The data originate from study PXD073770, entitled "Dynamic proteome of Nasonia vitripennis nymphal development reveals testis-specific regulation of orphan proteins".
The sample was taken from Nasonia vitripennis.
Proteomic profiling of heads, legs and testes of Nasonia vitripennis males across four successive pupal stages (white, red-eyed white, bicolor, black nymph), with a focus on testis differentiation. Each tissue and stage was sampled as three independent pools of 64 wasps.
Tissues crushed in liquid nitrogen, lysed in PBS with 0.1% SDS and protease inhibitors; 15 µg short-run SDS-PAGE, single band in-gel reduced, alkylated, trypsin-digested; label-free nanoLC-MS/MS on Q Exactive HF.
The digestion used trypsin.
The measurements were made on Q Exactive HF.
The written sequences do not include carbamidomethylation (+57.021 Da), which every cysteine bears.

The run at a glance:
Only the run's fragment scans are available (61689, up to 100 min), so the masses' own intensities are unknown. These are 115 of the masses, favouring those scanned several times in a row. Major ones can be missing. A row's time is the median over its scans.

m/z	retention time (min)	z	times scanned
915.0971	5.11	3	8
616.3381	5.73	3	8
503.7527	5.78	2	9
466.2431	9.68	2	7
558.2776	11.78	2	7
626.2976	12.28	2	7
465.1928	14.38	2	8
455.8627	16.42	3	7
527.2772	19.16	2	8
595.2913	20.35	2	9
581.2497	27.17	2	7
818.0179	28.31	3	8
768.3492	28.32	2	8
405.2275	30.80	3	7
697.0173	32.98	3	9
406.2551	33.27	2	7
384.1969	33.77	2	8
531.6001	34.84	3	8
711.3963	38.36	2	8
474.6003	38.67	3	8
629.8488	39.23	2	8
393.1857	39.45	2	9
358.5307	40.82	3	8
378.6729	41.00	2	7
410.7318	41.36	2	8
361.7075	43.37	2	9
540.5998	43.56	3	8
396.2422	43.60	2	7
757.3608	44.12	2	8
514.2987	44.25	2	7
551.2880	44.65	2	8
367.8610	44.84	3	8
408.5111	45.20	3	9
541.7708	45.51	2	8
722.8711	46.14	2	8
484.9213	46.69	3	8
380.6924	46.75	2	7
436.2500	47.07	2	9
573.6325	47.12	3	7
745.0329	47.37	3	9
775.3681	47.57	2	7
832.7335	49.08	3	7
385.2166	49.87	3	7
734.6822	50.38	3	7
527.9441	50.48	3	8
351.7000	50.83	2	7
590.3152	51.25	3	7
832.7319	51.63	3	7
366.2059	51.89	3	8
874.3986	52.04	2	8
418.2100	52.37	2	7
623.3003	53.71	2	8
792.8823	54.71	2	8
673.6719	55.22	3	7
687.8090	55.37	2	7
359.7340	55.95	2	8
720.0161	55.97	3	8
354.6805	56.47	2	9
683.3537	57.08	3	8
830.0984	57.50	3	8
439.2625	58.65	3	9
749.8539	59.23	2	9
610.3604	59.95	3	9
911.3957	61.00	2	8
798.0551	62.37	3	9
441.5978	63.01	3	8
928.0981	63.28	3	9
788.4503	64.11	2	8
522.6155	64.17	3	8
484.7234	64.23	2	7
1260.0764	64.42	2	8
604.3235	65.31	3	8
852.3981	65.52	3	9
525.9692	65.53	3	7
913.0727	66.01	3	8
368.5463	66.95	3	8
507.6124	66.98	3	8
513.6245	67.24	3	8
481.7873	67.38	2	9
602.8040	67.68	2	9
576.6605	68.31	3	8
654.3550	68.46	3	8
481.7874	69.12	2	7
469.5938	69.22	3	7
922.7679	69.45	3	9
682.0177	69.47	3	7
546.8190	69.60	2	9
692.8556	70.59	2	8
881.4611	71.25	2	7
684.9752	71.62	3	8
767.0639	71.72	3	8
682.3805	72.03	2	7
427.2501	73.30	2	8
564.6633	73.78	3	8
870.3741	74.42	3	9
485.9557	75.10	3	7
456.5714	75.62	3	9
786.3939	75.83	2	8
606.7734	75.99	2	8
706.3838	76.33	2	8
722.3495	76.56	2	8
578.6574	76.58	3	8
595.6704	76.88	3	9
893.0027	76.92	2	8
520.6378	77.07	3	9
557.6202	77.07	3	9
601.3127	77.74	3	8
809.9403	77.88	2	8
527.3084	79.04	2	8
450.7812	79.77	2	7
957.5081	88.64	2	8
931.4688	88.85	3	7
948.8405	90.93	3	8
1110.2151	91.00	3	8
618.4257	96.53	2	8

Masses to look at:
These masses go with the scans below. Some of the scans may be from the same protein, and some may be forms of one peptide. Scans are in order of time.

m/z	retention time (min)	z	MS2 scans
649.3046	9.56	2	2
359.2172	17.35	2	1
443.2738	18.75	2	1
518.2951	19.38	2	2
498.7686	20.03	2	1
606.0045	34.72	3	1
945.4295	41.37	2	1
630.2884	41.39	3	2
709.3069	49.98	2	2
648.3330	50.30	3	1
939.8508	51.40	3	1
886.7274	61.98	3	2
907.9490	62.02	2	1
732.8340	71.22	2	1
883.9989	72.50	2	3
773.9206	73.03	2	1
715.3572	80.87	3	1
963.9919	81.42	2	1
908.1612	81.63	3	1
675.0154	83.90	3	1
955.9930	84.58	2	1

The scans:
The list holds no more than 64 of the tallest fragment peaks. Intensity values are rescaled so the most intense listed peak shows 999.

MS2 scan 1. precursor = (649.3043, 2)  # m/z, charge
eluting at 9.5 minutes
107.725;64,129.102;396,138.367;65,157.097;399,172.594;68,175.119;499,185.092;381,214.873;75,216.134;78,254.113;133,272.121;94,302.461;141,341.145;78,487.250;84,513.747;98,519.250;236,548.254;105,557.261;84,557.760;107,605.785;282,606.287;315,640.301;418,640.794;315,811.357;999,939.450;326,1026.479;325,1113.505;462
Identified fragments: a2 (157.097) | y1 (175.119) | b2 (185.092) | internal SK (216.134) | b3-H2O (254.113) | b3 (272.121) | b4-H2O (341.145) | b5 (487.250) | y8²⁺ (513.747) | y4 (519.250) | y9-H2O²⁺ (548.254) | y9²⁺ (557.261) | y9²⁺+i (557.760) | y10²⁺ (605.785) | y10²⁺+i (606.287) | prec-H2O²⁺ (640.301) | prec-NH3²⁺ (640.794) | y6 (811.357) | y7 (939.450) | y8 (1026.479) | y9 (1113.505)
Call: SPSSKYETQDR (99%)
Source protein: Phosphoenolpyruvate carboxykinase [GTP] (100115526, A0A7M7G288)

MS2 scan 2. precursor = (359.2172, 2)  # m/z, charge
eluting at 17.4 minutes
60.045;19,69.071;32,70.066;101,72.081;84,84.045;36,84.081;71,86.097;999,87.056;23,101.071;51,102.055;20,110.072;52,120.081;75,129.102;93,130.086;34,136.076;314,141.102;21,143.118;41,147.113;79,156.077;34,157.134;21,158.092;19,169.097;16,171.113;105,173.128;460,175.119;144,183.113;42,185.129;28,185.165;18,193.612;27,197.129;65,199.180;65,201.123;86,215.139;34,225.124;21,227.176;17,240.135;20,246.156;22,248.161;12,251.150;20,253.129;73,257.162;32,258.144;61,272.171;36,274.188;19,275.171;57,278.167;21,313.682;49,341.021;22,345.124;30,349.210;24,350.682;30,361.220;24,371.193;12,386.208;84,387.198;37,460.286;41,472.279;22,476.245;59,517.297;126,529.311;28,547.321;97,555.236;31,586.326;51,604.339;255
Identified fragments: immonium S (60.045) | immonium L/I (86.097) | a2 (143.118) | internal IA-CO (157.134) | y1-NH3 (158.092) | b2 (171.113) | y1 (175.119) | internal IA (185.129) | internal TI-H2O (197.129) | internal TI (215.139) | b3-H2O (240.135) | y2 (246.156) | b3 (258.144) | y4 (460.286) | b5 (472.279) | y5-H2O (529.311) | y5 (547.321) | y6-H2O (586.326) | y6 (604.339)
Call: IGSTIAR (98%)
Source protein: Phosphoenolpyruvate carboxykinase [GTP] (100115526, A0A7M7G288)

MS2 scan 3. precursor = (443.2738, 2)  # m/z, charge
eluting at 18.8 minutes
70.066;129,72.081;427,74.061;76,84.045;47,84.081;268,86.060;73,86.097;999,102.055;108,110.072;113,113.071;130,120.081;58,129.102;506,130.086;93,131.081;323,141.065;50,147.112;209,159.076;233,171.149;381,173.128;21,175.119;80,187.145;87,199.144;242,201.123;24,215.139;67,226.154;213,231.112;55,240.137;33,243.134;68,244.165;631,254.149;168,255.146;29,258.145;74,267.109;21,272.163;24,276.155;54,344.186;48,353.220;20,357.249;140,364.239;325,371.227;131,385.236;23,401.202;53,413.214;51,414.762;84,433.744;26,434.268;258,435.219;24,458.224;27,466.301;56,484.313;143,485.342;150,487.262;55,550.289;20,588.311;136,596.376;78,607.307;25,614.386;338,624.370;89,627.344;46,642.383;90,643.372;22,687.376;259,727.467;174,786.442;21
Identified fragments: immonium P (70.066) | immonium T (74.061) | immonium E-H2O (84.045) | immonium K-NH3 (84.081) | immonium L/I (86.097) | immonium E (102.055) | y1-H2O (129.102) | y1-NH3 (130.086) | a2 (131.081) | b2-H2O (141.065) | y1 (147.112) | b2 (159.076) | internal TI-CO (187.145) | internal TI (215.139) | y2-H2O (226.154) | internal IE (243.134) | y2 (244.165) | b3-H2O (254.149) | internal EK (258.145) | b3 (272.163) | internal IEK-H2O (353.220) | y3 (357.249) | y6²⁺ (364.239) | internal IEK (371.227) | b4 (401.202) | y7²⁺ (414.762) | prec-H2O²⁺ (434.268) | internal IEKL (484.313) | y4 (485.342) | y5-H2O (596.376) | y5 (614.386) | b6-H2O (624.370) | b6 (642.383) | y6 (727.467)
Call: GTIEKLPK (99%)
Source protein: Phosphoenolpyruvate carboxykinase [GTP] (100115526, A0A7M7G288)

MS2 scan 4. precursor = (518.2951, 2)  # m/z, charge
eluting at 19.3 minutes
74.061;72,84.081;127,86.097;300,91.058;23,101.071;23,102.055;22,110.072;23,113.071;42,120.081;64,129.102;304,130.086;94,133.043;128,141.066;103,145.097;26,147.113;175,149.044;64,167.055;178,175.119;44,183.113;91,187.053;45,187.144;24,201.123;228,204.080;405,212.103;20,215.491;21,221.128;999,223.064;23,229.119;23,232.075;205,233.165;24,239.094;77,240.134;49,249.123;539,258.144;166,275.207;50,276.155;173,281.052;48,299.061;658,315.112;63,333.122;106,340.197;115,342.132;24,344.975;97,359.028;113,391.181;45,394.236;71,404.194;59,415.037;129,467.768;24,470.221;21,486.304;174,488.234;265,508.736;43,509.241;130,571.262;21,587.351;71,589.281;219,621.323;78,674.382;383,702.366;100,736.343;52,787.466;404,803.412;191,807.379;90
Identified fragments: a1 (74.061) | immonium K-NH3 (84.081) | immonium L/I (86.097) | immonium F (120.081) | y1-H2O (129.102) | y1-NH3 (130.086) | y1 (147.113) | a2 (221.128) | b2 (249.123) | y2 (275.207) | internal PNK (340.197) | y7²⁺ (394.236) | y8²⁺ (467.768) | y4 (486.304) | y5 (587.351) | y6 (674.382) | y7 (787.466)
Call: TFISTPNKK (99%)
Source protein: Phosphoenolpyruvate carboxykinase [GTP] (100115526, A0A7M7G288)
Probably co-isolated: CATITPDEK [z=2] - b2 (232.075) | y2 (276.155) | b3 (333.122) | y3 (391.181) | y4 (488.234) | y5 (589.281) | y6 (702.366) | y7 (803.412)

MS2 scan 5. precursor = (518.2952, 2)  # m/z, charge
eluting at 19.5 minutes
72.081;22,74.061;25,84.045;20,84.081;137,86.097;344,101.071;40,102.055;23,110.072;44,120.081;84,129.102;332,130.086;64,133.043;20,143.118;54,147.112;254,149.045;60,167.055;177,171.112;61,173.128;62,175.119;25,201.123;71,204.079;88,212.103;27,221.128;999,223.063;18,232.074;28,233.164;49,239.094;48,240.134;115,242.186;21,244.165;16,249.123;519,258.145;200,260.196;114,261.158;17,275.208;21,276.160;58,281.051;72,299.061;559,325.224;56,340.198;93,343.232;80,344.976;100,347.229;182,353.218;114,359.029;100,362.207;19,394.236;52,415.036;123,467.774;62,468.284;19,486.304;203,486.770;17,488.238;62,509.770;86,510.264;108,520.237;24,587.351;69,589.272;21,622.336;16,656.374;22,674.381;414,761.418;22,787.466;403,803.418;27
Same precursor as scan 4 and at about the same time. Recurring here: that scan's y1, y2, y4, y5, y6, y7, y7²⁺ and y8²⁺.
Identified fragments: a1 (74.061) | immonium K-NH3 (84.081) | immonium L/I (86.097) | immonium F (120.081) | y1-H2O (129.102) | y1-NH3 (130.086) | y1 (147.112) | internal IS-CO (173.128) | internal IS (201.123) | internal PN (212.103) | a2 (221.128) | internal FI-CO (233.164) | b2 (249.123) | internal FI (261.158) | y2 (275.208) | internal PNK (340.198) | b3 (362.207) | y7²⁺ (394.236) | y8²⁺ (467.774) | y4 (486.304) | y5 (587.351) | y6-H2O (656.374) | y6 (674.381) | y7 (787.466)
Call: TFISTPNKK (99%)
Source protein: Phosphoenolpyruvate carboxykinase [GTP] (100115526, A0A7M7G288)

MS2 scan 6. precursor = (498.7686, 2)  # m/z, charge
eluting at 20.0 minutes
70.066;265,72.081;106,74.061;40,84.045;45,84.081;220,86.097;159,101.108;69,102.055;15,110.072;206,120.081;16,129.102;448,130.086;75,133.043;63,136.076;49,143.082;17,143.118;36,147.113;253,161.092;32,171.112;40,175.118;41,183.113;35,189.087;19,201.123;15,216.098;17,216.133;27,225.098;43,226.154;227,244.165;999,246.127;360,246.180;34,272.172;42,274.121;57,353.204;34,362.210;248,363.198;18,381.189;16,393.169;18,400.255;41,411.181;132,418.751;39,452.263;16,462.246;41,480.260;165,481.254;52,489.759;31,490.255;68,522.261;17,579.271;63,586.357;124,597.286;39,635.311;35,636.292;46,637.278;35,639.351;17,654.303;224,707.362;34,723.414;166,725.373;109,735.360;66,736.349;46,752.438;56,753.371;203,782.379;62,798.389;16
Identified fragments: immonium P (70.066) | immonium V (72.081) | immonium K-NH3 (84.081) | immonium L/I (86.097) | immonium K (101.108) | immonium H (110.072) | y1-H2O (129.102) | y1-NH3 (130.086) | a1 (133.043) | y1 (147.113) | internal HS (225.098) | y2-H2O (226.154) | y2 (244.165) | a2 (246.127) | b2 (274.121) | y7-H2O²⁺ (353.204) | y7²⁺ (362.210) | internal HSVG (381.189) | b3-H2O (393.169) | y4 (400.255) | b3 (411.181) | y8²⁺ (418.751) | prec-H2O²⁺ (489.759) | prec-NH3²⁺ (490.255) | b5-H2O (579.271) | y6 (586.357) | b5 (597.286) | b6-H2O (636.292) | b6 (654.303) | y7 (723.414) | a7 (725.373) | b7-H2O (735.360) | b7 (753.371)
Call: CLHSVGVPK (99%)
Source protein: Phosphoenolpyruvate carboxykinase [GTP] (100115526, A0A7M7G288)

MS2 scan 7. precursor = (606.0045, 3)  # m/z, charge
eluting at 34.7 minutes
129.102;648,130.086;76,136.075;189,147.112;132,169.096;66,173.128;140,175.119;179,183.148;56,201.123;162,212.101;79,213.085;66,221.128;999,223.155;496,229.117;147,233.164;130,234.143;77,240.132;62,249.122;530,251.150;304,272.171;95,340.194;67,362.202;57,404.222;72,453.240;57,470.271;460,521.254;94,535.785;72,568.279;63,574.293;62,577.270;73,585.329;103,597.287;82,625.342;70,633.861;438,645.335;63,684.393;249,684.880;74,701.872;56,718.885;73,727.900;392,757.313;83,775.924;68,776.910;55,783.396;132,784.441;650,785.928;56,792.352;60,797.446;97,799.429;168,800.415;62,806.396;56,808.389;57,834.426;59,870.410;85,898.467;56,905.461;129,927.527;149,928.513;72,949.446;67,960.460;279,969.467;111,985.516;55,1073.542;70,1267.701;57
Against scan 5, the neutral mass is about 780.42 Da heavier. The peaks in common include that scan's b2 and b3. Moved by the same mass, divided by the ion's charge: that scan's y1 to 927.527 (y8 here), y7²⁺ to 784.441 (y14²⁺ here).
Identified fragments: internal IS-CO (173.128) | y1 (175.119) | internal IS (201.123) | internal PN (212.101) | a2 (221.128) | b2 (249.122) | y2 (272.171) | internal PNK (340.194) | b3 (362.202) | y4-NH3 (453.240) | y4 (470.271) | y10²⁺ (585.329) | y11-NH3²⁺ (625.342) | y11²⁺ (633.861) | y13²⁺ (727.900) | y14-NH3²⁺ (775.924) | y14²⁺ (784.441) | y7 (799.429) | y8 (927.527)
Call: TFISTPNKKDTIPTPR (99%)
Source protein: Phosphoenolpyruvate carboxykinase [GTP] (100115526, A0A7M7G288)

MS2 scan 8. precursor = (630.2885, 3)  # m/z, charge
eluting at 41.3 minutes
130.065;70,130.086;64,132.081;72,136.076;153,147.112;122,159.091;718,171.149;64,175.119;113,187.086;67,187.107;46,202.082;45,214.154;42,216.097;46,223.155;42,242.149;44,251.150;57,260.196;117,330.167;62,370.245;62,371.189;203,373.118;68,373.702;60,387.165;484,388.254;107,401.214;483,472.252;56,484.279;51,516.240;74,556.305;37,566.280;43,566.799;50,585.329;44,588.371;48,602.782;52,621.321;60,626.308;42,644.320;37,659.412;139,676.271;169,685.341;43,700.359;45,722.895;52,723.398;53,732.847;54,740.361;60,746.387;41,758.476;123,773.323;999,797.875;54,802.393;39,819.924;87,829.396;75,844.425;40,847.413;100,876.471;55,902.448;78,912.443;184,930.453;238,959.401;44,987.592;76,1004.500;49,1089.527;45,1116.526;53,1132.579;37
Identified fragments: immonium W (159.091) | y1 (175.119) | b3 (216.097) | internal AGKI (370.245) | internal PCD (373.118) | y6²⁺ (387.165) | y3 (401.214) | b6 (472.252) | y4 (516.240) | b7 (585.329) | y5 (676.271) | b8 (700.359) | y6 (773.323) | b9 (829.396) | b10-H2O (912.443) | b10 (930.453) | y7 (959.401) | b11 (1116.526)
Call: AGSAGKIDETWPCDPER (99%)
Source protein: Phosphoenolpyruvate carboxykinase [GTP] (100115526, A0A7M7G288)
Probably co-isolated: RKDTCIQTQVASLQLK [z=3] - y1 (147.112) | y2 (260.196) | y3 (388.254) | y5 (588.371) | y6 (659.412) | y7 (758.476) | b7 (902.448)

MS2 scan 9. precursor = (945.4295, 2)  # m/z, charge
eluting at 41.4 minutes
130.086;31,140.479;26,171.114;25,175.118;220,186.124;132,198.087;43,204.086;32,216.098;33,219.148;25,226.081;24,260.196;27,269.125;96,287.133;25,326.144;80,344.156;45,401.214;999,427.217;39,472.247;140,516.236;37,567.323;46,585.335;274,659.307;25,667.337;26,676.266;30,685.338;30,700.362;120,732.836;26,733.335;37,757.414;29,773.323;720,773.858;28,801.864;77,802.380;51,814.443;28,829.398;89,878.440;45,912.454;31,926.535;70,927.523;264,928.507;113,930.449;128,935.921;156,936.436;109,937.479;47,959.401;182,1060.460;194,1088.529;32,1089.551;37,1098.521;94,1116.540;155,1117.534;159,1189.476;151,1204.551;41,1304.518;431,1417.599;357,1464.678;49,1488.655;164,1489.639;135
Identified fragments: y1 (175.118) | internal GK (186.124) | b3-H2O (198.087) | b3 (216.098) | b4-H2O (269.125) | b4 (287.133) | b5-H2O (326.144) | b5 (344.156) | y3 (401.214) | b6 (472.247) | y4 (516.236) | b7-H2O (567.323) | b7 (585.335) | y5 (676.266) | b8 (700.362) | y6 (773.323) | y13²⁺ (801.864) | b9 (829.398) | b10 (930.449) | prec-H2O²⁺ (935.921) | y7 (959.401) | y8 (1060.460) | a11 (1088.529) | b11-H2O (1098.521) | b11 (1116.540) | b11+i (1117.534) | y9 (1189.476) | y10 (1304.518) | y11 (1417.599) | b14 (1488.655)
Call: AGSAGKIDETWPCDPER selected as M+1 (99%)
Source protein: Phosphoenolpyruvate carboxykinase [GTP] (100115526, A0A7M7G288)

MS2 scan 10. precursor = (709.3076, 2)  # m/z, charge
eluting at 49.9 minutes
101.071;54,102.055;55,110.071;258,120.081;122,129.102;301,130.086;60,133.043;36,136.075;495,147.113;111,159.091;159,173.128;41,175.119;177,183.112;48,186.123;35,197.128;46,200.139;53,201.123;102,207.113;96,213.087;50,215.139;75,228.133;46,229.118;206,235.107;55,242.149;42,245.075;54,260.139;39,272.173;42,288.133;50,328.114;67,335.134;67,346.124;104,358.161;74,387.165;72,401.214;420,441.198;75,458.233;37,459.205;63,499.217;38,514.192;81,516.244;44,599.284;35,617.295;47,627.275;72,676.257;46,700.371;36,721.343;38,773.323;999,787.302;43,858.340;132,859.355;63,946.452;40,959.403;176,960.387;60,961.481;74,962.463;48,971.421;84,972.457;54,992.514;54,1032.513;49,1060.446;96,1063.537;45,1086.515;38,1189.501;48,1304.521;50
Relative to scan 8, this peptide measures about 471.24 Da lighter. Shared peaks include that scan's y1, y3, y4, y6, y6²⁺ and y7. Moved by the same mass: scan 8's b8 to 229.118 (b2 here), b9 to 358.161 (b3 here), b10 to 459.205 (b4 here).
Identified fragments: immonium E (102.055) | immonium C(cam) (133.043) | immonium W (159.091) | y1 (175.119) | a2 (201.123) | internal DP (213.087) | b2 (229.118) | internal DE (245.075) | internal TW-CO (260.139) | internal TW (288.133) | internal DET-H2O (328.114) | internal DET (346.124) | b3 (358.161) | y6²⁺ (387.165) | y3 (401.214) | b4-H2O (441.198) | b4 (459.205) | y4-NH3 (499.217) | y4 (516.244) | b5-H2O (627.275) | y6 (773.323) | y7 (959.403) | y8 (1060.446) | y9 (1189.501) | y10 (1304.521)
Call: IDETWPCDPER (99%)
Source protein: Phosphoenolpyruvate carboxykinase [GTP] (100115526, A0A7M7G288)
Probably co-isolated: YGNLLASCSYDR [z=2] - b3 (335.134) | y6 (787.302) | y7 (858.340) | y8 (971.421)

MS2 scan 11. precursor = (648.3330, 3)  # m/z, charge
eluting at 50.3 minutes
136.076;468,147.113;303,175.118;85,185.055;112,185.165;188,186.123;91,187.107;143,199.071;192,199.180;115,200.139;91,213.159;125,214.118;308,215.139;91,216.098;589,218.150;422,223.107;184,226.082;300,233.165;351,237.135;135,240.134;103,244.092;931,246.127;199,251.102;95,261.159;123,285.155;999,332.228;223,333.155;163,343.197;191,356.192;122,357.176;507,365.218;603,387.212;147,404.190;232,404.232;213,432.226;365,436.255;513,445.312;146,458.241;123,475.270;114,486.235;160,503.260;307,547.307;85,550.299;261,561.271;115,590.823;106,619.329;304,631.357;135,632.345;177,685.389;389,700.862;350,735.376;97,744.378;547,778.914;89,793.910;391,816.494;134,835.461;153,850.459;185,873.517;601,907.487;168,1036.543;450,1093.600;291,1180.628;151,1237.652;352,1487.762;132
Identified fragments: immonium Y (136.076) | y1 (147.113) | internal IV-CO (185.165) | internal GK (186.123) | internal VS (187.107) | internal IV (213.159) | a2 (216.098) | internal SY-CO (223.107) | b2-H2O (226.082) | b2 (244.092) | internal SY (251.102) | y3 (332.228) | b3 (357.176) | y4 (445.312) | y11²⁺ (547.307) | y12²⁺ (590.823) | y13²⁺ (619.329) | y14²⁺ (700.862) | y15-H2O²⁺ (735.376) | y15²⁺ (744.378) | y16²⁺ (793.910) | y8 (816.494) | y17²⁺ (850.459) | y9 (873.517) | y11 (1093.600) | y12 (1180.628) | y13 (1237.652) | y15 (1487.762)
Call: NEIVSYGSGYGGNSLLGKK (99%)
Source protein: Phosphoenolpyruvate carboxykinase [GTP] (100115526, A0A7M7G288)

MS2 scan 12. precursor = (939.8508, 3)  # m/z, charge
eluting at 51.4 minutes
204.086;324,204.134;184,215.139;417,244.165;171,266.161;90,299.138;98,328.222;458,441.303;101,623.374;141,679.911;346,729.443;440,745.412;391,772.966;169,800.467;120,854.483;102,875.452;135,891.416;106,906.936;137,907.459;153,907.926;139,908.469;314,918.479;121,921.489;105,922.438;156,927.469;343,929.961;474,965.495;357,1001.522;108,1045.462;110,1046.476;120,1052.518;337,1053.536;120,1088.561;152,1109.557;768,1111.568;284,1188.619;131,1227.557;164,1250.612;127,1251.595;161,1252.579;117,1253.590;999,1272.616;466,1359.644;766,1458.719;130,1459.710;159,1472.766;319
Identified fragments: y2 (204.134) | b2 (215.139) | internal HK (266.161) | b3 (328.222) | b4 (441.303) | b11²⁺ (623.374) | b12²⁺ (679.911) | b13²⁺ (729.443) | y8 (745.412) | b14²⁺ (772.966) | b15²⁺ (854.483) | y9 (908.469) | y10 (965.495) | y11 (1052.518) | y12 (1109.557) | y22-NH3²⁺ (1111.568) | y23²⁺ (1188.619) | y13 (1272.616) | y14 (1359.644) | y15 (1458.719) | y15+i (1459.710)
Call: TIILHKPAKNEIVSYGSGYGGNSLLGK selected as M+1 (99%)
Source protein: Phosphoenolpyruvate carboxykinase [GTP] (100115526, A0A7M7G288)

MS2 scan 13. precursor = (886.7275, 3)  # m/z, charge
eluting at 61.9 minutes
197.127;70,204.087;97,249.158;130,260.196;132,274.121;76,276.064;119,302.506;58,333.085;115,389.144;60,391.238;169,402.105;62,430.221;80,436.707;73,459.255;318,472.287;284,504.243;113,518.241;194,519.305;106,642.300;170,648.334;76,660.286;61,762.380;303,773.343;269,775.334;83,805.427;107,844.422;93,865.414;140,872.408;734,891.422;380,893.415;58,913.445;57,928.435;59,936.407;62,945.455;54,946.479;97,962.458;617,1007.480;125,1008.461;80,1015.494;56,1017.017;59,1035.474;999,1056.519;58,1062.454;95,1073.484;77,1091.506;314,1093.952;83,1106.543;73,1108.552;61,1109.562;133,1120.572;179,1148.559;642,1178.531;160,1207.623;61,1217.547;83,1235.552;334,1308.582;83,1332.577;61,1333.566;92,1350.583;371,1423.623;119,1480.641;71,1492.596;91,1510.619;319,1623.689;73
Identified fragments: y2 (260.196) | b2 (274.121) | internal CD (276.064) | internal CDG (333.085) | y3 (391.238) | b3 (430.221) | b7²⁺ (436.707) | b8²⁺ (518.241) | b5 (642.300) | y5 (648.334) | y6 (762.380) | b6 (773.343) | b13-H2O²⁺ (775.334) | b7 (872.408) | y7 (891.422) | y8 (962.458) | a8 (1007.480) | b8 (1035.474) | y9-H2O (1073.484) | y9 (1091.506) | b9 (1148.559) | y10 (1178.531) | y11-H2O (1217.547) | y11 (1235.552) | b10 (1308.582) | y12-H2O (1332.577) | y12-NH3 (1333.566) | y12 (1350.583) | b11 (1423.623) | b12 (1480.641) | y13-H2O (1492.596) | y13 (1510.619) | y14 (1623.689)
Call: LCRPDMVYICDGSEAENEQMLK (99%)
Source protein: Phosphoenolpyruvate carboxykinase [GTP] (100115526, A0A7M7G288)

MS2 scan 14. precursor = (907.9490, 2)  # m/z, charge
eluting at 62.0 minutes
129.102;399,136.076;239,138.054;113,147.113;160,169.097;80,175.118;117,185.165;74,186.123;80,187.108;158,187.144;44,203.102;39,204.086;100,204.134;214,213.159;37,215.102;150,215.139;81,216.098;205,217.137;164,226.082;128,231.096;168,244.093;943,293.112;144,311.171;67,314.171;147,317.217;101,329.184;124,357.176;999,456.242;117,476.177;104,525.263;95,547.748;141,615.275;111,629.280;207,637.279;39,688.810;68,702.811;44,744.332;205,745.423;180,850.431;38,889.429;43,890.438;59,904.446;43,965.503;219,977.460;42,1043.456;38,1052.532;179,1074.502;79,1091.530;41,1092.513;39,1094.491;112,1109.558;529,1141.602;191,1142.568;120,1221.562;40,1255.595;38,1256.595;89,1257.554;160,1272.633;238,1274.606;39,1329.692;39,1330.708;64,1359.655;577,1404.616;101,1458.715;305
Against scan 11, this peptide measures about 128.09 Da lighter. Recurring here: scan 11's b2, b3 and y1. Moved by the same mass: scan 11's y3 to 204.134 (y2 here), y4 to 317.217 (y3 here), y9 to 745.423 (y8 here), y11 to 965.503 (y10 here), y12 to 1052.532 (y11 here).
Identified fragments: y1-H2O (129.102) | immonium Y (136.076) | y1 (147.113) | internal IV-CO (185.165) | y2-H2O (186.123) | y2-NH3 (187.108) | y2 (204.134) | internal IV (213.159) | a2 (216.098) | b2-H2O (226.082) | b2 (244.093) | y3 (317.217) | a3 (329.184) | b3 (357.176) | b4 (456.242) | b5-H2O (525.263) | y8 (745.423) | y10 (965.503) | y11 (1052.532) | y12 (1109.558) | y13-NH3 (1255.595) | y13 (1272.633) | y14 (1359.655) | y15 (1458.715)
Call: NEIVSYGSGYGGNSLLGK (99%)
Source protein: Phosphoenolpyruvate carboxykinase [GTP] (100115526, A0A7M7G288)

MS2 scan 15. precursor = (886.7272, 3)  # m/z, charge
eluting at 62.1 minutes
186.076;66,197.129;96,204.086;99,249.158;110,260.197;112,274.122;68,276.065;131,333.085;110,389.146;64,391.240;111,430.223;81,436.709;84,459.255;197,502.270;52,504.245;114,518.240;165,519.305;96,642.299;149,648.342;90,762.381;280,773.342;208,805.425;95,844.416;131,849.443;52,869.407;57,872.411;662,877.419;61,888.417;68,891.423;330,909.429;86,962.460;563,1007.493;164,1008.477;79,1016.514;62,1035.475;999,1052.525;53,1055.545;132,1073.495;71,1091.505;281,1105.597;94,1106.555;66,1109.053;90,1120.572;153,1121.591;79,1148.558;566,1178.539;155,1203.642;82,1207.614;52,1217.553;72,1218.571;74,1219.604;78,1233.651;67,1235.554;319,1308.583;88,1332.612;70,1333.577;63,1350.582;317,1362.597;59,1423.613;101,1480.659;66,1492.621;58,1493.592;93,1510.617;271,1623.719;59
Same precursor as scan 13 and at about the same time. Shared peaks include that scan's y6, y7, y8, y9, y10, y11, y12 and y13.
Identified fragments: y2 (260.197) | b2 (274.122) | internal CD (276.065) | internal CDG (333.085) | internal ICD (389.146) | y3 (391.240) | b3 (430.223) | b7²⁺ (436.709) | y4-NH3 (502.270) | b8²⁺ (518.240) | b5 (642.299) | y5 (648.342) | y6 (762.381) | b6 (773.342) | a7 (844.416) | b7 (872.411) | y7 (891.423) | y8 (962.460) | b8 (1035.475) | y9-H2O (1073.495) | y9 (1091.505) | b9 (1148.558) | y10 (1178.539) | y11-H2O (1217.553) | y11 (1235.554) | b10 (1308.583) | y12 (1350.582) | b11 (1423.613) | y13-NH3 (1493.592) | y13 (1510.617)
Call: LCRPDMVYICDGSEAENEQMLK (99%)
Source protein: Phosphoenolpyruvate carboxykinase [GTP] (100115526, A0A7M7G288)

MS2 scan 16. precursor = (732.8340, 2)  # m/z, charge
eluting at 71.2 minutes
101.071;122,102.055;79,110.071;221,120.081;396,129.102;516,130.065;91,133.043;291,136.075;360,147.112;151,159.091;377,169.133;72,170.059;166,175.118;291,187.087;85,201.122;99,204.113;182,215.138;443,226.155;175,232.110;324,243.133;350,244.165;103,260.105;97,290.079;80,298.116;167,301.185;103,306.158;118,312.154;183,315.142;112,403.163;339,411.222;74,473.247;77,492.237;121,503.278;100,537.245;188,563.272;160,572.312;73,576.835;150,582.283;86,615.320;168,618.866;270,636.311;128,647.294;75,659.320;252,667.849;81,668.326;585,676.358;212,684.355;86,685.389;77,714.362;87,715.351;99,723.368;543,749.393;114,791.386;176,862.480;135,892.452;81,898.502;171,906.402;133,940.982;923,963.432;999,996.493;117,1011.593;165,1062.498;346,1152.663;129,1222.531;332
Identified fragments: immonium E (102.055) | immonium C(cam) (133.043) | immonium W (159.091) | y1 (175.118) | a2 (215.138) | b2 (243.133) | y2 (306.158) | b3 (403.163) | y3 (492.237) | y4 (563.272) | y5 (676.358) | y6 (791.386) | y7 (906.402) | y8 (963.432) | y9 (1062.498) | y10 (1222.531)
Call: IECVGDDIAWMR (99%)
Source protein: Phosphoenolpyruvate carboxykinase [GTP] (100115526, A0A7M7G288)
Probably co-isolated: SDIGEVLLVGGM(ox)TR [z=2] - y5 (537.245) | y6 (636.311) | b7 (714.362) | y7 (749.393) | y8 (862.480)

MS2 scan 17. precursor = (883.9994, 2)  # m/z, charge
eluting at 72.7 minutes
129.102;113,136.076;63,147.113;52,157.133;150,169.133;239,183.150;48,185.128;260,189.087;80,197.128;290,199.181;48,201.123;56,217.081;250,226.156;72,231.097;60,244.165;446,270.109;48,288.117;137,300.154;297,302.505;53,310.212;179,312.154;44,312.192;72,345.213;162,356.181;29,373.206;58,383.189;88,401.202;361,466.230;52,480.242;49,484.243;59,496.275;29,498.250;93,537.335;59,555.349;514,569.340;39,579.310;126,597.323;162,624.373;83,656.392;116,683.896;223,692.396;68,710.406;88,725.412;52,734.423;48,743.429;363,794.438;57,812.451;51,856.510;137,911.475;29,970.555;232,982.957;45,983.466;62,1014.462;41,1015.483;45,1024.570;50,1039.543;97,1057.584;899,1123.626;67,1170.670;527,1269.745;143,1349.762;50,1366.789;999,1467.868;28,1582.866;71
Identified fragments: y1-H2O (129.102) | y1 (147.113) | a2 (157.133) | internal PV-CO (169.133) | b2 (185.128) | internal ST (189.087) | internal PV (197.128) | internal IS (201.123) | internal DT (217.081) | y2-H2O (226.156) | y2 (244.165) | internal ADT-H2O (270.109) | internal ADT (288.117) | b3 (300.154) | internal PVI (310.212) | internal TPL (312.192) | y3 (345.213) | a4 (373.206) | b4-H2O (383.189) | b4 (401.202) | b5-H2O (480.242) | b5 (498.250) | y5-H2O (537.335) | y5 (555.349) | b6-H2O (579.310) | b6 (597.323) | internal PVISNI (624.373) | y6 (656.392) | y13²⁺ (683.896) | b7-H2O (692.396) | b7 (710.406) | y7-H2O (725.412) | y14²⁺ (734.423) | y7 (743.429) | y8 (856.510) | b9 (911.475) | y9 (970.555) | b10 (1024.570) | y10 (1057.584) | y11 (1170.670) | y12 (1269.745) | y13-NH3 (1349.762) | y13 (1366.789) | y15 (1582.866)
Call: IADTPVISNISTPLTPK (99%)
Source protein: Phosphoenolpyruvate carboxykinase [GTP] (100115526, A0A7M7G288)

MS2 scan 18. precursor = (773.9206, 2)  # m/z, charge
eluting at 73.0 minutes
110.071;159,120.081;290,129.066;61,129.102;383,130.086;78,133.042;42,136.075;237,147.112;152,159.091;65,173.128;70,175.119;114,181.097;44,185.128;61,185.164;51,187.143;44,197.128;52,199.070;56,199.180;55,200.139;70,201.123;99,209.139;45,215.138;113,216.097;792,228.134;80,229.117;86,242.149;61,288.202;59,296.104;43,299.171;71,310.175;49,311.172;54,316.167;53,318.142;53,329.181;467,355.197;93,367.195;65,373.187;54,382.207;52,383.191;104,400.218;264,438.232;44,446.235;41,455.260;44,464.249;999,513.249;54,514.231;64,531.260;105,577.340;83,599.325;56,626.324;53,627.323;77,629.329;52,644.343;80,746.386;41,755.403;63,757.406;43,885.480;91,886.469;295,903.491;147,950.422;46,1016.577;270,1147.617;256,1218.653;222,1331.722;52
Identified fragments: y1-H2O (129.102) | y1-NH3 (130.086) | immonium Y (136.075) | y1 (147.112) | internal LA (185.128) | internal TL-CO (187.143) | internal TL-H2O (197.128) | b2-NH3 (199.070) | internal NL-CO (200.139) | internal TL (215.138) | b2 (216.097) | internal NL (228.134) | internal LQ (242.149) | internal NLA (299.171) | y2 (310.175) | b3-H2O (311.172) | internal LAM (316.167) | internal PGY (318.142) | b3 (329.181) | y3 (367.195) | internal MLQ (373.187) | b4-H2O (382.207) | b4-NH3 (383.191) | b4 (400.218) | y4-H2O (446.235) | y4 (464.249) | b5-H2O (513.249) | b5-NH3 (514.231) | b5 (531.260) | internal PTLPGY (629.329) | b6 (644.343) | y8-H2O (885.480) | y8-NH3 (886.469) | y8 (903.491) | y9 (1016.577) | y10 (1147.617) | y11 (1218.653)
Call: TNLAMLQPTLPGYK (99%)
Source protein: Phosphoenolpyruvate carboxykinase [GTP] (100115526, A0A7M7G288)

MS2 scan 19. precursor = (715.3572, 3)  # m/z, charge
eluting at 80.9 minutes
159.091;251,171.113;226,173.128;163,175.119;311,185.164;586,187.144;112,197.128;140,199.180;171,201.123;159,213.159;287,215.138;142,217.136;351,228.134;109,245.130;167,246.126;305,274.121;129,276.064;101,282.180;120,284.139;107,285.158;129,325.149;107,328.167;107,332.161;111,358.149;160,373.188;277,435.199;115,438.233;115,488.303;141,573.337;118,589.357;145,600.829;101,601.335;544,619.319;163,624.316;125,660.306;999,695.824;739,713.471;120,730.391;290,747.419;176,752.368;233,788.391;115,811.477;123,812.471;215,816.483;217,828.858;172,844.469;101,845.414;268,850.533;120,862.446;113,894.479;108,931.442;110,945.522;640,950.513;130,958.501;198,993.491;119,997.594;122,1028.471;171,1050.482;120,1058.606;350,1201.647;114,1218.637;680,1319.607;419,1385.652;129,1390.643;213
Identified fragments: immonium W (159.091) | b2 (171.113) | y1 (175.119) | internal IAP (282.180) | internal LGN (285.158) | internal GNW (358.149) | y3 (435.199) | b5-NH3 (438.233) | y5 (619.319) | b6-NH3 (624.316) | y11²⁺ (660.306) | y12²⁺ (695.824) | y6-NH3 (730.391) | y6 (747.419) | y13²⁺ (752.368) | y14²⁺ (845.414) | y7 (862.446) | y8 (993.491) | y11 (1319.607) | y12 (1390.643)
Call: GLLGNWIAPNDMDKAIMER (99%)
Source protein: Phosphoenolpyruvate carboxykinase [GTP] (100115526, A0A7M7G288)

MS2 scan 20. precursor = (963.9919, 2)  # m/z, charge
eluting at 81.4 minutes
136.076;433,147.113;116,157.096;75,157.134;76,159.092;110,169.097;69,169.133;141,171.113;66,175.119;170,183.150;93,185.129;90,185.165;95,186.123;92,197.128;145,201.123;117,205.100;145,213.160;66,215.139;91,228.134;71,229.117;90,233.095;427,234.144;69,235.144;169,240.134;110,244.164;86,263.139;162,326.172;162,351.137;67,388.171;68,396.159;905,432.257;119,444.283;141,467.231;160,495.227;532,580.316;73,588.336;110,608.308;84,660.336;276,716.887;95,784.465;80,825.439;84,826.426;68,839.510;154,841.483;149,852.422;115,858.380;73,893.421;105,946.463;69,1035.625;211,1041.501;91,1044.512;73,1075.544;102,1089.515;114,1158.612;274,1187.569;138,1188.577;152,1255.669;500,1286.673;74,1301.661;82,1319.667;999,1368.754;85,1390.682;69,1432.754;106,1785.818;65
Identified fragments: immonium Y (136.076) | y1 (147.113) | internal VG (157.096) | internal PV-CO (169.133) | internal VI-CO (185.165) | internal PV (197.128) | internal LS (201.123) | a2 (205.100) | internal VI (213.160) | b2 (233.095) | y2 (234.144) | internal YV-CO (235.144) | internal YV (263.139) | b3 (396.159) | y4 (444.283) | a4 (467.231) | b4 (495.227) | a5 (580.316) | y6 (588.336) | b5 (608.308) | y13²⁺ (660.336) | y14²⁺ (716.887) | y8 (784.465) | y9 (841.483) | b7 (852.422) | y11 (1075.544) | y12-CH4SO (1158.612) | y13-CH4SO (1255.669) | y13-H2O (1301.661) | y13 (1319.667) | y14-CH4SO (1368.754) | y14 (1432.754)
Call: TMYVIPFSM(ox)GPVGSPLSK (99%)
Source protein: Phosphoenolpyruvate carboxykinase [GTP] (100115526, A0A7M7G288)

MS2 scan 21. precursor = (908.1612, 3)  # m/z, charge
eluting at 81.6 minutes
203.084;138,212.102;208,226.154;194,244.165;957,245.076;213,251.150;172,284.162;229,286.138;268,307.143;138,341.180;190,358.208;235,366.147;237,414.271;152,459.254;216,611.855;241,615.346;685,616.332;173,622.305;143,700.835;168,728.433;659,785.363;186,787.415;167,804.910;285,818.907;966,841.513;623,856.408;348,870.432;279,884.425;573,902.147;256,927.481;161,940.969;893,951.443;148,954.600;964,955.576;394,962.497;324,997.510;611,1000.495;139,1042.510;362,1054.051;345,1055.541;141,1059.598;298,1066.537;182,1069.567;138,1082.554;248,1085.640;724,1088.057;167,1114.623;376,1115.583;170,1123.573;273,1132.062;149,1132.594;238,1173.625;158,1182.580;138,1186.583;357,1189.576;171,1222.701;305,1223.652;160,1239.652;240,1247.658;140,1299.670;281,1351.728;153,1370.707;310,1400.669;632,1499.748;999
Identified fragments: internal NP (212.102) | y2-H2O (226.154) | y2 (244.165) | internal DE (245.076) | b4-H2O (341.180) | y3 (358.208) | y4 (459.254) | y11²⁺ (611.855) | y6 (615.346) | y7 (728.433) | b15²⁺ (818.907) | y8 (841.513) | b16²⁺ (884.425) | prec-NH3³⁺ (902.147) | b17²⁺ (940.969) | y9 (954.600) | b18²⁺ (997.510) | b10 (1000.495) | b19²⁺ (1054.051) | b20²⁺ (1082.554) | y10 (1085.640) | b21-NH3²⁺ (1123.573) | b22-H2O²⁺ (1173.625) | b11 (1186.583) | y11 (1222.701) | y22-H2O²⁺ (1223.652) | b23²⁺ (1239.652) | b12 (1299.670) | y12 (1351.728) | b13 (1370.707) | b14 (1499.748)
Call: IGSTIARDEGWLAEHMLILGVTNPK selected as M+1 (90%)
Source protein: Phosphoenolpyruvate carboxykinase [GTP] (100115526, A0A7M7G288)

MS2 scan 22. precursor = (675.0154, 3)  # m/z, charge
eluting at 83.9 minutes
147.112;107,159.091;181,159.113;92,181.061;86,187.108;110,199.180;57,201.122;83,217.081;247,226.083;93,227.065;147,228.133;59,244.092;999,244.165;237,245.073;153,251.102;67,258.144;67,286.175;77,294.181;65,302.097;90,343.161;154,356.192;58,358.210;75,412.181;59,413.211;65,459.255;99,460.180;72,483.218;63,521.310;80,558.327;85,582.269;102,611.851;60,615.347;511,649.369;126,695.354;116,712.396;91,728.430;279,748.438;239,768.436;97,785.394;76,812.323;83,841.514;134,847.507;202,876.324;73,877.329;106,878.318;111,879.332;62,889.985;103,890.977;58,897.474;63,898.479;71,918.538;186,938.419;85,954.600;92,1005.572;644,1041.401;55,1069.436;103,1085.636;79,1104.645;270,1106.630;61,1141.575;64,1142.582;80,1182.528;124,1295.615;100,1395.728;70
Identified fragments: y1 (147.112) | immonium W (159.091) | a2 (217.081) | b2-H2O (227.065) | y2 (244.165) | b2 (245.073) | internal GVT (258.144) | b3 (302.097) | y3 (358.210) | y4 (459.255) | y5 (558.327) | y11²⁺ (611.851) | y6 (615.347) | y7 (728.430) | y14²⁺ (768.436) | y8 (841.514) | y16²⁺ (889.985) | y9 (954.600) | b9 (1069.436) | y10 (1085.636) | b10 (1182.528) | b11 (1295.615)
Call: DEGWLAEHMLILGVTNPK (99%)
Source protein: Phosphoenolpyruvate carboxykinase [GTP] (100115526, A0A7M7G288)

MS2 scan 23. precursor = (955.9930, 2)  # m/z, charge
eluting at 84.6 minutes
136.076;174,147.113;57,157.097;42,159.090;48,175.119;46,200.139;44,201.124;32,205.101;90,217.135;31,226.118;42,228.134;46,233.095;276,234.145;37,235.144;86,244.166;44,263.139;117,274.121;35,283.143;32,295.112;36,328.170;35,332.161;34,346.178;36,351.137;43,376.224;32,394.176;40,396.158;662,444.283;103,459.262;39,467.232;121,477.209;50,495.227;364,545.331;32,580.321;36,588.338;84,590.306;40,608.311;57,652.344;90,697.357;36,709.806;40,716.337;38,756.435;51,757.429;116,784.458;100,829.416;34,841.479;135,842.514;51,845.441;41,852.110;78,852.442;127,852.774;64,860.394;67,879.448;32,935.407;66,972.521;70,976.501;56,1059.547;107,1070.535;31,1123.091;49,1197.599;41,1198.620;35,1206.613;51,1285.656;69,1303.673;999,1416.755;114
Compared with scan 20, the neutral mass is about 16.00 Da lighter. Shared peaks include that scan's b5, b7, y1, y2, y4, y6, y8 and y9. Shifted by that mass, divided by the ion's charge: that scan's y11 to 1059.547, y13 to 1303.673, y13²⁺ to 652.344, y14 to 1416.755.
Identified fragments: immonium Y (136.076) | y1 (147.113) | internal VG (157.097) | internal LS (201.124) | a2 (205.101) | b2 (233.095) | y2 (234.145) | internal YV-CO (235.144) | internal YV (263.139) | internal MY (295.112) | internal PFS (332.161) | internal YVI (376.224) | b3 (396.158) | y4 (444.283) | a4 (467.232) | b4 (495.227) | a5 (580.321) | y6 (588.338) | b5-H2O (590.306) | b5 (608.311) | y13²⁺ (652.344) | y8 (784.458) | y9 (841.479) | b7 (852.442) | y10 (972.521) | y11 (1059.547) | y12 (1206.613) | y13-H2O (1285.656) | y13 (1303.673) | y14 (1416.755)
Call: TMYVIPFSMGPVGSPLSK (99%)
Source protein: Phosphoenolpyruvate carboxykinase [GTP] (100115526, A0A7M7G288)

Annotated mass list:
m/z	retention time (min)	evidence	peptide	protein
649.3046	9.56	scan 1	SPSSKYETQDR	Phosphoenolpyruvate carboxykinase [GTP] (A0A7M7G288)
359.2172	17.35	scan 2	IGSTIAR	Phosphoenolpyruvate carboxykinase [GTP] (A0A7M7G288)
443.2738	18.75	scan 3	GTIEKLPK	Phosphoenolpyruvate carboxykinase [GTP] (A0A7M7G288)
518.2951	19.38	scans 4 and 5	TFISTPNKK	Phosphoenolpyruvate carboxykinase [GTP] (A0A7M7G288)
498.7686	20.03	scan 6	CLHSVGVPK	Phosphoenolpyruvate carboxykinase [GTP] (A0A7M7G288)
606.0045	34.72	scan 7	TFISTPNKKDTIPTPR	Phosphoenolpyruvate carboxykinase [GTP] (A0A7M7G288)
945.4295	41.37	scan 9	AGSAGKIDETWPCDPER selected as M+1	Phosphoenolpyruvate carboxykinase [GTP] (A0A7M7G288)
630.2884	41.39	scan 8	AGSAGKIDETWPCDPER	Phosphoenolpyruvate carboxykinase [GTP] (A0A7M7G288)
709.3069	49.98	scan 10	IDETWPCDPER	Phosphoenolpyruvate carboxykinase [GTP] (A0A7M7G288)
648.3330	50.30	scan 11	NEIVSYGSGYGGNSLLGKK	Phosphoenolpyruvate carboxykinase [GTP] (A0A7M7G288)
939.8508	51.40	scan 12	TIILHKPAKNEIVSYGSGYGGNSLLGK selected as M+1	Phosphoenolpyruvate carboxykinase [GTP] (A0A7M7G288)
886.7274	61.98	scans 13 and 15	LCRPDMVYICDGSEAENEQMLK	Phosphoenolpyruvate carboxykinase [GTP] (A0A7M7G288)
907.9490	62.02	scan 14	NEIVSYGSGYGGNSLLGK	Phosphoenolpyruvate carboxykinase [GTP] (A0A7M7G288)
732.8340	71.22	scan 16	IECVGDDIAWMR	Phosphoenolpyruvate carboxykinase [GTP] (A0A7M7G288)
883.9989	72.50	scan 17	IADTPVISNISTPLTPK	Phosphoenolpyruvate carboxykinase [GTP] (A0A7M7G288)
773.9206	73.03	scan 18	TNLAMLQPTLPGYK	Phosphoenolpyruvate carboxykinase [GTP] (A0A7M7G288)
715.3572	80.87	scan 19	GLLGNWIAPNDMDKAIMER	Phosphoenolpyruvate carboxykinase [GTP] (A0A7M7G288)
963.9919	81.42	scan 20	TMYVIPFSM(ox)GPVGSPLSK	Phosphoenolpyruvate carboxykinase [GTP] (A0A7M7G288)
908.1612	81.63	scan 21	IGSTIARDEGWLAEHMLILGVTNPK selected as M+1	Phosphoenolpyruvate carboxykinase [GTP] (A0A7M7G288)
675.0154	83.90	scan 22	DEGWLAEHMLILGVTNPK	Phosphoenolpyruvate carboxykinase [GTP] (A0A7M7G288)
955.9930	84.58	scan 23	TMYVIPFSMGPVGSPLSK	Phosphoenolpyruvate carboxykinase [GTP] (A0A7M7G288)

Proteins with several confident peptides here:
- Scans 1, 2, 3, 4, 5, 6, 7, 8, 9, 10, 11, 12, 13, 14, 15, 16, 17, 18, 19, 20, 21, 22 and 23: 19 peptides of Phosphoenolpyruvate carboxykinase [GTP] (100115526, A0A7M7G288). These scans cover residues 101-128, 139-160, 166-173, 194-209, 214-232, 241-258, 295-348, 354-378 and 395-420 of its 726 residues.